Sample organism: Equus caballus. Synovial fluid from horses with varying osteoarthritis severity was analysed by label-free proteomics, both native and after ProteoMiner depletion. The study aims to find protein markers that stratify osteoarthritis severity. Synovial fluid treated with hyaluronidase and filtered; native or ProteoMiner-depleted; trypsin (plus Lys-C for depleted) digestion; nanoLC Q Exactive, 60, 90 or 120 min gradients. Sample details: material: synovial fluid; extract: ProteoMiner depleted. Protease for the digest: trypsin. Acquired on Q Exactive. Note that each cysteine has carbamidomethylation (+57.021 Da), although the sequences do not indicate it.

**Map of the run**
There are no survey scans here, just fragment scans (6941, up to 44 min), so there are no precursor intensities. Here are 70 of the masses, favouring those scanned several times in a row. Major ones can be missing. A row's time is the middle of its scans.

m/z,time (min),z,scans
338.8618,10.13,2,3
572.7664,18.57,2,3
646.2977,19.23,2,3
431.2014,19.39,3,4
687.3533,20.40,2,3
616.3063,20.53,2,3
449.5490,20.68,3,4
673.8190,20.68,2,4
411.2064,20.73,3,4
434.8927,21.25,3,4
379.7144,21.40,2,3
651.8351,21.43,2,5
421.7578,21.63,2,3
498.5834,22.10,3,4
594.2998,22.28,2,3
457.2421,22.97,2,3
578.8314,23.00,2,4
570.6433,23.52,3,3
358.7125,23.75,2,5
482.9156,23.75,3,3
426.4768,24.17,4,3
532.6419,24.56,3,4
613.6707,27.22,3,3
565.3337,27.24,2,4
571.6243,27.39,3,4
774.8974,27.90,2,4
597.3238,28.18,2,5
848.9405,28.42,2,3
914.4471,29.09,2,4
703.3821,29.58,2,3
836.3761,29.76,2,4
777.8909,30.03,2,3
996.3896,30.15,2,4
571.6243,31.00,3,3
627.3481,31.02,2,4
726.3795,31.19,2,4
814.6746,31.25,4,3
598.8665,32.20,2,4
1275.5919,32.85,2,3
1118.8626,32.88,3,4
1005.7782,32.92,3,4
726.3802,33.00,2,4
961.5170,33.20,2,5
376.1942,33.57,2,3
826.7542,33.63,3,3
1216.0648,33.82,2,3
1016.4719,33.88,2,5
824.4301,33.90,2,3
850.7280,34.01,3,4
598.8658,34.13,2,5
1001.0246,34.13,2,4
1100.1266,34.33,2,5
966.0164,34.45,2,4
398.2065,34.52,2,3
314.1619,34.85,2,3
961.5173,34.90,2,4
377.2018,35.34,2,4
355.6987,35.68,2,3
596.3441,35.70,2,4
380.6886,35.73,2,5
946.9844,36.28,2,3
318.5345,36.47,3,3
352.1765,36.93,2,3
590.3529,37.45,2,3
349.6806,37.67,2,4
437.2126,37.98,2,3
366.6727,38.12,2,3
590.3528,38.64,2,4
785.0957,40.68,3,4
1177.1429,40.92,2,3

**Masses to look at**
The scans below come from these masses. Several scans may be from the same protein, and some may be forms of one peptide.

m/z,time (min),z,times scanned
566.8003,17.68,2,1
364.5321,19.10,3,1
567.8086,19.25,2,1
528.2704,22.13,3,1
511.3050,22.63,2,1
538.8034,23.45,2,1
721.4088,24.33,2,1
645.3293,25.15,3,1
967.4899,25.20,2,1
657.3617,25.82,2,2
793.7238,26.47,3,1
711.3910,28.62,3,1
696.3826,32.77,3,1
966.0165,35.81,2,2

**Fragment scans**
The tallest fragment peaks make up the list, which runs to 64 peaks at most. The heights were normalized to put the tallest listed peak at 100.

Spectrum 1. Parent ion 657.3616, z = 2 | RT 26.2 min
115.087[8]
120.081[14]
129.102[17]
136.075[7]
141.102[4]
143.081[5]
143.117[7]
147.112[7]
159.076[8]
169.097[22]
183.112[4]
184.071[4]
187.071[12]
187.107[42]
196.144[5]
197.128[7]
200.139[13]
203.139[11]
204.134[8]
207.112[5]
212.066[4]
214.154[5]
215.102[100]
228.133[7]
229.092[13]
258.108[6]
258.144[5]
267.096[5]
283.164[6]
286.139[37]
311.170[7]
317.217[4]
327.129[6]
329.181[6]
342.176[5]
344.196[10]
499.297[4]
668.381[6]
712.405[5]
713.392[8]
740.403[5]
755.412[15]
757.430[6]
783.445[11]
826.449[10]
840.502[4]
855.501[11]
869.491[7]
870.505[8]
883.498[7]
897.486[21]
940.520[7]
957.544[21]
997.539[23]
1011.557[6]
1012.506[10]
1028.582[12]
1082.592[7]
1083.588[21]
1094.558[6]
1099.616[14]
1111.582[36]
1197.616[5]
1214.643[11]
Matched peaks: int. AA-CO (115.087), int. AA (143.081), int. AS (159.076), int. DA (187.071), a2 (187.107), int. LN-CO (200.139), y2 (203.139), b2 (215.102), int. LN (228.133), int. NN (229.092), int. DAA (258.108), a3 (258.144), b3 (286.139), int. LNN (342.176), b7 (713.392), y7-NH3 (740.403), y7 (757.430), a9 (855.501), y8 (870.505), b9 (883.498), y9-NH3 (940.520), y9 (957.544), b10 (997.539), y10-NH3 (1011.557), y10 (1028.582), y11-NH3 (1082.592), a11 (1083.588), b11-NH3 (1094.558), y11 (1099.616), b11 (1111.582), y12-NH3 (1197.616), y12 (1214.643)
Putative peptide: VDAASLRGLNNLA (prob. 0.99)

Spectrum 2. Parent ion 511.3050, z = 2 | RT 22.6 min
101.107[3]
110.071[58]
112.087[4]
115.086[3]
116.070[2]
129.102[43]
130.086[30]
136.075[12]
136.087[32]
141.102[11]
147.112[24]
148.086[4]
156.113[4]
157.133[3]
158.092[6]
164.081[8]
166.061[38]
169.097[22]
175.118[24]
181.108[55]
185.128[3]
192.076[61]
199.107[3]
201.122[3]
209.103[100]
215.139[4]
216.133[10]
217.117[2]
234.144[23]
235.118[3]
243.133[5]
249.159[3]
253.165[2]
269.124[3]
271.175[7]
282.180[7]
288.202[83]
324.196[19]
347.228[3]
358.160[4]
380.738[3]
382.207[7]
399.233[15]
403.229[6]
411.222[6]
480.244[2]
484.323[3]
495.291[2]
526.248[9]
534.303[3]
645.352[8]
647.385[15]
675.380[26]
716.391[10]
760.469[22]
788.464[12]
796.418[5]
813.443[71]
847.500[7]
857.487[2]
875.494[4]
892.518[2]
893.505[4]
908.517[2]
Matched peaks: Imm-K (101.107), Imm-R-NH3 (112.087), y1-H2O (129.102), y1-NH3 (130.086), Imm-Y (136.075), y1 (147.112), a2 (215.139), y2-H2O (216.133), y2-NH3 (217.117), y2 (234.144), b2 (243.133), y3 (347.228), b3-NH3 (382.207), b3 (399.233), b4-NH3 (495.291), a5 (647.385), b5 (675.380), a6 (760.469), b6 (788.464), a7 (847.500), b7-H2O (857.487), b7 (875.494), y7 (908.517)
Putative peptide: LERLYLSK (prob. 0.99)
Probable co-eluting peptide: AHPALEDLR, charge 2, m/z 511.27; its peaks: y1 (175.118), b2 (209.103), y2 (288.202), y3 (403.229), y5 (645.352), y6 (716.391), y7 (813.443)

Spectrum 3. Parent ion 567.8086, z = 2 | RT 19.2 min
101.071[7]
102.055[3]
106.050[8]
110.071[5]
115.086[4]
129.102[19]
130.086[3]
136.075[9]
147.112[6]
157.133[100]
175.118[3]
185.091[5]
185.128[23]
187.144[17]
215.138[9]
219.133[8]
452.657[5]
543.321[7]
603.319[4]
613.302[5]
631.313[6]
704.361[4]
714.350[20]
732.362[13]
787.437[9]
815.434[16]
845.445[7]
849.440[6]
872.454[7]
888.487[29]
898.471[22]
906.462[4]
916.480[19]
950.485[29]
Matched peaks: Imm-Q (101.071), y1 (106.050), a2 (157.133), b2 (185.128), int. IT-CO (187.144), int. IT (215.138), y2 (219.133), b5 (543.321), a8 (787.437), b8 (815.434), y8 (849.440), a9 (888.487), b9-H2O (898.471), b9 (916.480), y9 (950.485)
Putative peptide: AITTRSGQTLS (prob. 0.99)

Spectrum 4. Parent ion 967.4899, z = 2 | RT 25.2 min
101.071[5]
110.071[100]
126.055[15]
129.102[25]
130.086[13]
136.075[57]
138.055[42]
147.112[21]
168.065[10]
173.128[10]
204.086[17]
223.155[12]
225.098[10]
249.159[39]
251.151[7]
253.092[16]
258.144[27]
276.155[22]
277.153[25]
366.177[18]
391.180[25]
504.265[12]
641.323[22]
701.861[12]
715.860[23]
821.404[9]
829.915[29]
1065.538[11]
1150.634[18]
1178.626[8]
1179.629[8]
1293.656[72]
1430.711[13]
Matched peaks: Imm-Q (101.071), Imm-H (110.071), y1-H2O (129.102), y1-NH3 (130.086), Imm-Y (136.075), y1 (147.112), int. HI-CO (223.155), int. DH-CO (225.098), a2 (249.159), int. HI (251.151), int. DH (253.092), y2-H2O (258.144), y2 (276.155), b2 (277.153), int. IDH (366.177), y3 (391.180), y4 (504.265), y5 (641.323), b11++ (715.860), b13-NH3++ (821.404), b13++ (829.915), b8 (1065.538), a9 (1150.634), b9 (1178.626), b9 isotope (1179.629), b10 (1293.656), b11 (1430.711)
Putative peptide: YLYLRNNQIDHIDEK (prob. 0.99)

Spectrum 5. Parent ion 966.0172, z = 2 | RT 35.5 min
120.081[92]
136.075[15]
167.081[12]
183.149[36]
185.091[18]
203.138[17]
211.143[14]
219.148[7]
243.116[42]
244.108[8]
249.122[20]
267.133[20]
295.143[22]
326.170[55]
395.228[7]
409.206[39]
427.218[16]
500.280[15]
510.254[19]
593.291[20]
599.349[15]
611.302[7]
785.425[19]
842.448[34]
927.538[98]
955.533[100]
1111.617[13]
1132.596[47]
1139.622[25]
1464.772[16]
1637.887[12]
Matched peaks: Imm-F (120.081), int. PS-H2O (167.081), int. IP-CO (183.149), int. PS (185.091), int. IP (211.143), int. WG (244.108), y2-H2O (249.122), y2 (267.133), int. PID (326.170), int. IPSP (395.228), int. PIDT (427.218), b4 (500.280), int. PSPID (510.254), b5 (599.349), int. PSPIDT (611.302), b6 (785.425), b7 (842.448), a8 (927.538), b8 (955.533), a10 (1111.617), b10 (1139.622), b13 (1464.772)
Putative peptide: RITEVWGIPSPIDTVFT (prob. 0.99)

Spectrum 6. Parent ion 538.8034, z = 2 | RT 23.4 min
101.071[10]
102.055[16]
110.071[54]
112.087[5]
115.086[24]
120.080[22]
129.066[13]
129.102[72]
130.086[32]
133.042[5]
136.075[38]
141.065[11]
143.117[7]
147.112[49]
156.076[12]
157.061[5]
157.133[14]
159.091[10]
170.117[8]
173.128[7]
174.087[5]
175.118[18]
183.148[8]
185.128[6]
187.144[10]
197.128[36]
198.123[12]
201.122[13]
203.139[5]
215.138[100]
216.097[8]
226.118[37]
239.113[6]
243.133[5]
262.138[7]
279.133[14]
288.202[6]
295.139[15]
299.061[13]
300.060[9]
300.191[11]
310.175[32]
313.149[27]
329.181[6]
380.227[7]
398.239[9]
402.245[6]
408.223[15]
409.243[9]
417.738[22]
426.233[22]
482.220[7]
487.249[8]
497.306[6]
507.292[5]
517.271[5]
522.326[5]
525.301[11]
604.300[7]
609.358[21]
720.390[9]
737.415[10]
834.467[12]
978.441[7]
Matched peaks: Imm-Q (101.071), a1 (102.055), y1-H2O (129.102), y1-NH3 (130.086), Imm-Y (136.075), y1 (147.112), a2 (215.138), b2 (243.133), int. PQS-H2O (295.139), int. SIV (300.191), y2 (310.175), int. PQS (313.149), int. QSI (329.181), y3 (409.243), y7++ (417.738), int. LPQS (426.233), y4 (522.326), int. PQSIV (525.301), y5 (609.358), y6-NH3 (720.390), y6 (737.415), y7 (834.467)
Putative peptide: ELPQSIVYK (prob. 0.99)

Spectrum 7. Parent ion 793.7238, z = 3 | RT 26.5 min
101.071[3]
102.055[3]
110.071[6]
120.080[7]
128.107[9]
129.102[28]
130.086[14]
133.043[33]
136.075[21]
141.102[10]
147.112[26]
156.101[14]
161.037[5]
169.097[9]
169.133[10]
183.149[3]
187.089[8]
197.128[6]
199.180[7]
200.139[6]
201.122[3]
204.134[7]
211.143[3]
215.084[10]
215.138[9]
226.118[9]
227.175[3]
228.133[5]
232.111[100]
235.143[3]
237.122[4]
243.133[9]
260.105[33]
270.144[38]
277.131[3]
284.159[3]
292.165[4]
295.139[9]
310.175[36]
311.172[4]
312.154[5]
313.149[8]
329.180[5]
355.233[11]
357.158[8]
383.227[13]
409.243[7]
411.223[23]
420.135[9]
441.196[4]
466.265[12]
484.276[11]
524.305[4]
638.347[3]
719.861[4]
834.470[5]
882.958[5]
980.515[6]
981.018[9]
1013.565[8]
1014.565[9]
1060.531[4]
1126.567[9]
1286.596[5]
Compared with scan 6, this peptide measures about 1302.56 Da heavier. Recurring here: that scan's y1, y2, y3 and y7.
Matched peaks: Imm-Q (101.071), Imm-E (102.055), y1-H2O (129.102), y1-NH3 (130.086), a1 (133.043), Imm-Y (136.075), y1 (147.112), int. PV-CO (169.133), int. LP-CO (183.149), int. PV (197.128), int. SI (201.122), int. LP (211.143), int. EL-CO (215.138), int. PQ (226.118), a2 (232.111), int. EL (243.133), b2 (260.105), int. PVS (284.159), y2-H2O (292.165), int. PQS-H2O (295.139), y2 (310.175), int. QSI-H2O (311.172), int. PQS (313.149), int. QSI (329.180), int. VCP (357.158), y3 (409.243), b3 (420.135), y7 (834.470), y17++ (980.515), y17++ isotope (981.018), y18++ (1060.531)
Putative peptide: CVCPVSNAVCRELPQSIVYK (prob. 0.90)

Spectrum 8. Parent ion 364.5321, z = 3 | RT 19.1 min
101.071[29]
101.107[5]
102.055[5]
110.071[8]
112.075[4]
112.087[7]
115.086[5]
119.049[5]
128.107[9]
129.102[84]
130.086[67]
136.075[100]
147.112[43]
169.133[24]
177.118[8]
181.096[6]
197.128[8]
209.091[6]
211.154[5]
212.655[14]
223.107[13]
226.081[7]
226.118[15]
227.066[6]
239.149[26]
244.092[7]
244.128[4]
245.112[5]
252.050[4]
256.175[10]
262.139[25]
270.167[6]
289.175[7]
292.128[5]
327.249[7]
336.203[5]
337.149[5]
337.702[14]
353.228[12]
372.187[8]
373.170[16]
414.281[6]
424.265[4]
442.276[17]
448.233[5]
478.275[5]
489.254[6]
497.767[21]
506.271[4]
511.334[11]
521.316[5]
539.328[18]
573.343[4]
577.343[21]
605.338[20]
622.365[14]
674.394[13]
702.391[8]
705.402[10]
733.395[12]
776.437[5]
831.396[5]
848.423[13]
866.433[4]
Matched peaks: Imm-Q (101.071), Imm-K (101.107), Imm-R-NH3 (112.087), y1-H2O (129.102), y1-NH3 (130.086), Imm-Y (136.075), y1 (147.112), a2 (169.133), b3++ (177.118), b2 (197.128), int. QD (244.092), y2-H2O (244.128), y2-NH3 (245.112), int. VR (256.175), y2 (262.139), b5++ (270.167), int. YQ (292.128), b3-NH3 (336.203), b3 (353.228), y3-H2O (372.187), y3-NH3 (373.170), int. VRVS (442.276), y7++ (448.233), y8-NH3++ (489.254), y8++ (497.767), int. RVSY (506.271), a5 (511.334), b5-H2O (521.316), b5 (539.328), a6 (674.394), b6 (702.391)
Putative peptide: PVRVSYQDK (prob. 0.99)

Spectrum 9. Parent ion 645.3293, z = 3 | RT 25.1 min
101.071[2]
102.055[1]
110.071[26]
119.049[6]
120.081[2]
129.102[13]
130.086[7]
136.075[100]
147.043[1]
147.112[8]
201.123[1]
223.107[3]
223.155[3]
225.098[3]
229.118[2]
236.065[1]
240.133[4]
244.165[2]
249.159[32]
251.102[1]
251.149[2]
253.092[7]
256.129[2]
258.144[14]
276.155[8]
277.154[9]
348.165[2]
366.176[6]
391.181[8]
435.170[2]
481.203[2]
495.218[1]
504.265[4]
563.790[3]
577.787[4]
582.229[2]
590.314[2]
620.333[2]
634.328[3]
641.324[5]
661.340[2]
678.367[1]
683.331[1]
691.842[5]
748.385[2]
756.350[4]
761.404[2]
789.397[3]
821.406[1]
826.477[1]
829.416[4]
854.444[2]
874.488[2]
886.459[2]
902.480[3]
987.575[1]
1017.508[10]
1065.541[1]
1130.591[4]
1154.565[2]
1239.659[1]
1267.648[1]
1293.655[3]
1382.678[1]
Same neutral mass as scan 4, in a different charge state and at about the same time. The peaks in common include that scan's b2, b8, b10, y1, y2, y3, y4 and y5.
Matched peaks: Imm-Q (101.071), Imm-E (102.055), Imm-H (110.071), y1-H2O (129.102), y1-NH3 (130.086), Imm-Y (136.075), y1 (147.112), int. ID-CO (201.123), int. HI-CO (223.155), int. DH-CO (225.098), int. ID (229.118), a2 (249.159), int. HI (251.149), int. DH (253.092), y2-H2O (258.144), y2 (276.155), b2 (277.154), int. IDH (366.176), y3 (391.181), int. DHID (481.203), int. HIDE (495.218), y4 (504.265), y5 (641.324), y6 (756.350), b13-NH3++ (821.406), y13++ (829.416), b8 (1065.541), b10 (1293.655)
Putative peptide: YLYLRNNQIDHIDEK (prob. 0.99)

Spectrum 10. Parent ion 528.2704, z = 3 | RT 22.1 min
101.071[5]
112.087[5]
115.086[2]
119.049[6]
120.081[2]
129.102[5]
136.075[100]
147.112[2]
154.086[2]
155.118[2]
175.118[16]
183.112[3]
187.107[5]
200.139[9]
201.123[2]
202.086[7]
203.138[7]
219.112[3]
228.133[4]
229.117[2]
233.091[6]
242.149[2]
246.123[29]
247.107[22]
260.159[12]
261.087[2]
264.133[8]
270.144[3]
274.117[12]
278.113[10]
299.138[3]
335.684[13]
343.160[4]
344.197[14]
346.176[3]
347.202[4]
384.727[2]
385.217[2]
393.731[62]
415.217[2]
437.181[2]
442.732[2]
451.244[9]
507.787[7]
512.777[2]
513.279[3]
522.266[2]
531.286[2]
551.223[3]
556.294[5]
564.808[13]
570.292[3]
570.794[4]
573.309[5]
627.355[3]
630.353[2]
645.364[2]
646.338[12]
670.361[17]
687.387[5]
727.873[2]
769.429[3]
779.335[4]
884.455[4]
Matched peaks: a1 (101.071), Imm-R-NH3 (112.087), Imm-Y (136.075), y1 (175.118), int. NI-CO (200.139), int. ID-CO (201.123), int. NI (228.133), int. ID (229.117), a2 (264.133), b2-H2O (274.117), int. YN (278.113), y6-NH3++ (335.684), int. NID (343.160), y6++ (344.197), y3 (347.202), y7-H2O++ (384.727), y7-NH3++ (385.217), y7++ (393.731), b3-H2O (437.181), y8-NH3++ (442.732), y8++ (451.244), y9++ (507.787), int. PSRTA (513.279), precursor-H2O+++ (522.266), b4-H2O (551.223), y10-NH3++ (556.294), y10++ (564.808), y5-NH3 (573.309), y11++ (646.338), y6-NH3 (670.361), y6 (687.387), y12++ (727.873), y7-NH3 (769.429), b6-H2O (779.335), y8-NH3 (884.455)
Putative peptide: QYYNIDVPSRTAR (prob. 0.99)

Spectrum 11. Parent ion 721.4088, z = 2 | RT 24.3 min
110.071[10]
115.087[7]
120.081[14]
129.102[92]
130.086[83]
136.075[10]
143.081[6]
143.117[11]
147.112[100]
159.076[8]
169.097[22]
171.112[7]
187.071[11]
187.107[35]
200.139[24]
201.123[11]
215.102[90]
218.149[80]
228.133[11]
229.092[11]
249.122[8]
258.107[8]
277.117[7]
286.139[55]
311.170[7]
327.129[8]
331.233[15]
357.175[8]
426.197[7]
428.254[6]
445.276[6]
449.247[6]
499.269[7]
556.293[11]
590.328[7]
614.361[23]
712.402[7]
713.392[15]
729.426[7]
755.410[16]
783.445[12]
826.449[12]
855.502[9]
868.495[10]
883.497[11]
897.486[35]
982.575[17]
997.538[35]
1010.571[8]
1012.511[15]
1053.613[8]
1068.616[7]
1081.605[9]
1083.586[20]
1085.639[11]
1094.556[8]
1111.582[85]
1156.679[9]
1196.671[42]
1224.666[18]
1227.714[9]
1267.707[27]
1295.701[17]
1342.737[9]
Compared with scan 1, the neutral mass is about 128.09 Da heavier. Recurring here: that scan's b2, b3, b7, b9, b10 and b11. Shifted by that mass: that scan's y2 to 331.233 (y3 here), y9 to 1085.639 (y10 here), y10 to 1156.679 (y11 here), y11 to 1227.714 (y12 here), y12 to 1342.737 (y13 here).
Matched peaks: int. AA-CO (115.087), y1-H2O (129.102), y1-NH3 (130.086), int. AA (143.081), int. GL-CO (143.117), y1 (147.112), int. AS (159.076), int. GL (171.112), int. DA (187.071), a2 (187.107), y2-H2O (200.139), y2-NH3 (201.123), b2 (215.102), y2 (218.149), int. LN (228.133), int. NN (229.092), int. DAA (258.107), b3 (286.139), y3 (331.233), b4 (357.175), b5-H2O (426.197), y4-NH3 (428.254), y4 (445.276), b10++ (499.269), b11++ (556.293), y12++ (614.361), precursor-H2O++ (712.402), b7 (713.392), y7 (729.426), a9 (855.502), y8-NH3 (868.495), b9 (883.497), b10 (997.538), y10-NH3 (1068.616), a11 (1083.586), y10 (1085.639), b11-NH3 (1094.556), b11 (1111.582), y11 (1156.679), a12 (1196.671), b12 (1224.666), y12 (1227.714), a13 (1267.707), b13 (1295.701), y13 (1342.737)
Putative peptide: VDAASLRGLNNLAK (prob. 0.99)

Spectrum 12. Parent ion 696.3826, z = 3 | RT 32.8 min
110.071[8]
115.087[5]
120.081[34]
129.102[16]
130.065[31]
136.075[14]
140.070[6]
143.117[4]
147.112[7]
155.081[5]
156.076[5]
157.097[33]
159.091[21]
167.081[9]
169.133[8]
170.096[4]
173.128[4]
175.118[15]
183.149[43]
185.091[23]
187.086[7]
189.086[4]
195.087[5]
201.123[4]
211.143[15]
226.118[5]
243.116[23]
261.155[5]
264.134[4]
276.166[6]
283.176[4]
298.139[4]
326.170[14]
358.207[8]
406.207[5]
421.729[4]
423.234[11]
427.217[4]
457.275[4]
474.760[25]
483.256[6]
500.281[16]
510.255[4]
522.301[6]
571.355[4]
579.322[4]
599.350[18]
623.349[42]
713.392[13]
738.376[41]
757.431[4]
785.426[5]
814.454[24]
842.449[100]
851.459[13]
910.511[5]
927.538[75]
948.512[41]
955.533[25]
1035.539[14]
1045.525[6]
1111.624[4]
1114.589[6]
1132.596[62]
Compared with scan 5, the neutral mass is about 156.11 Da heavier. Recurring here: that scan's b4, b5, b6, b7 and b8. Moved by the same mass: scan 5's y2 to 423.234 (y3 here).
Matched peaks: Imm-F (120.081), int. PS-CO (157.097), Imm-W (159.091), int. PS-H2O (167.081), int. TV-CO (173.128), y1 (175.118), int. IP-CO (183.149), int. PS (185.091), int. TV (201.123), int. IP (211.143), y2 (276.166), int. PID (326.170), y3-NH3 (406.207), b7++ (421.729), y3 (423.234), int. PIDT (427.217), y8++ (474.760), b4-NH3 (483.256), b4 (500.281), int. PSPID (510.255), y4 (522.301), a5 (571.355), b5 (599.350), y5 (623.349), y6 (738.376), a6 (757.431), b6 (785.426), a7 (814.454), b7 (842.449), y7 (851.459), a8 (927.538), y8 (948.512), b8 (955.533), y9 (1035.539), y10-H2O (1114.589), y10 (1132.596)
Putative peptide: RITEVWGIPSPIDTVFTR (prob. 0.99)

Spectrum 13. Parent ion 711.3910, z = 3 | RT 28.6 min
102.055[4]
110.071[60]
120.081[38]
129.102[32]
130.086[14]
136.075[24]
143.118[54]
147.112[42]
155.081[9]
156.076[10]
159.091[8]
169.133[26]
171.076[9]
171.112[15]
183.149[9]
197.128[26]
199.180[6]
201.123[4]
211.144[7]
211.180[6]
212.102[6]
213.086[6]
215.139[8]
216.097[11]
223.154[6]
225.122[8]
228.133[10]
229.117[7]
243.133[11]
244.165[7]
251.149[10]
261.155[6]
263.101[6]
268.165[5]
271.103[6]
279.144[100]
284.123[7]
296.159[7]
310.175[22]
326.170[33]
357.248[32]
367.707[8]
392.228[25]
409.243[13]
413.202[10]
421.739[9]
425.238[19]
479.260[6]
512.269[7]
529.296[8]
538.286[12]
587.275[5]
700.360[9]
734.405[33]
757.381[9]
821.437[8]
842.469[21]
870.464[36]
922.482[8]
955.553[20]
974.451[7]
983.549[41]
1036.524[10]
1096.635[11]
Matched peaks: Imm-E (102.055), y1-H2O (129.102), y1-NH3 (130.086), Imm-Y (136.075), a2 (143.118), y1 (147.112), b2 (171.112), y2 (310.175), int. PVE (326.170), y6++ (367.707), y3 (409.243), int. SPVE (413.202), int. PVEV (425.238), y4 (538.286), y6 (734.405), b7 (757.381), y7 (821.437), a8 (842.469), b8 (870.464), y8 (922.482), a9 (955.553), b9 (983.549), y9 (1036.524), b10 (1096.635)
Putative peptide: GIIDDRSLIINTSPVEVYK (prob. 0.99)

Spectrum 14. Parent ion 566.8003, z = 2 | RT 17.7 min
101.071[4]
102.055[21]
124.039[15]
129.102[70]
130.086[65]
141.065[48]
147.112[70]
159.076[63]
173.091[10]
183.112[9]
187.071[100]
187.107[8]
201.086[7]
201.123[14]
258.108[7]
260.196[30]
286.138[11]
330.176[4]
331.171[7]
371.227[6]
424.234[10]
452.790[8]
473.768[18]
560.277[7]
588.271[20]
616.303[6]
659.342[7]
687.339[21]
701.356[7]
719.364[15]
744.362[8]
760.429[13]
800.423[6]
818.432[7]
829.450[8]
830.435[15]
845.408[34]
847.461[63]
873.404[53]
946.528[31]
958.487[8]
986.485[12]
Matched peaks: Imm-Q (101.071), Imm-E (102.055), y1-H2O (129.102), y1-NH3 (130.086), y1 (147.112), a2 (159.076), b2 (187.071), int. VS (187.107), int. QE (258.108), y2 (260.196), b3 (286.138), int. SSR (331.171), y3-H2O (371.227), y7++ (424.234), y8++ (473.768), b6 (616.303), b7 (744.362), y6 (760.429), y7-H2O (829.450), y7-NH3 (830.435), a8 (845.408), y7 (847.461), b8 (873.404), y8 (946.528), a9 (958.487), b9 (986.485)
Putative peptide: GEVSSRQELK (prob. 0.99)

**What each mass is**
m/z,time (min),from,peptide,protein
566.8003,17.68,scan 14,GEVSSRQELK,EEF2
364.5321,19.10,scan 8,PVRVSYQDK,SMB domain-containing protein (F6VTD3)
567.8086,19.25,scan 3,AITTRSGQTLS,SMB domain-containing protein (F6VTD3)
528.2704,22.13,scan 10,QYYNIDVPSRTAR,SMB domain-containing protein (F6VTD3)
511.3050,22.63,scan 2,LERLYLSK,DCN
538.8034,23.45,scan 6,ELPQSIVYK,EFEMP1
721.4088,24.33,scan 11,VDAASLRGLNNLAK,DCN
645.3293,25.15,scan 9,YLYLRNNQIDHIDEK,LUM
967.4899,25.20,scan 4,YLYLRNNQIDHIDEK,LUM
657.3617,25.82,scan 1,VDAASLRGLNNLA,DCN
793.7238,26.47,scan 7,CVCPVSNAVCRELPQSIVYK,EFEMP1
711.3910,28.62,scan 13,GIIDDRSLIINTSPVEVYK,IQGAP2
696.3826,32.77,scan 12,RITEVWGIPSPIDTVFTR,SMB domain-containing protein (F6VTD3)
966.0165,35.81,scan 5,RITEVWGIPSPIDTVFT,SMB domain-containing protein (F6VTD3)

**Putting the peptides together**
- Scans 1, 2 and 11: 3 peptides of Decorin (DCN, O46542). These scans cover residues 132-139 and 237-250 of its 360 residues.
- Scans 3, 5, 8, 10 and 12: 5 peptides of SMB domain-containing protein (F6VTD3). These scans cover residues 150-167, 288-296 and 344-367 of its 374 residues.
- Scans 6 and 7: 2 peptides of EGF-containing fibulin-like extracellular matrix protein 1 (EFEMP1, F6PVG3). These scans cover residues 498-517 of its 614 residues.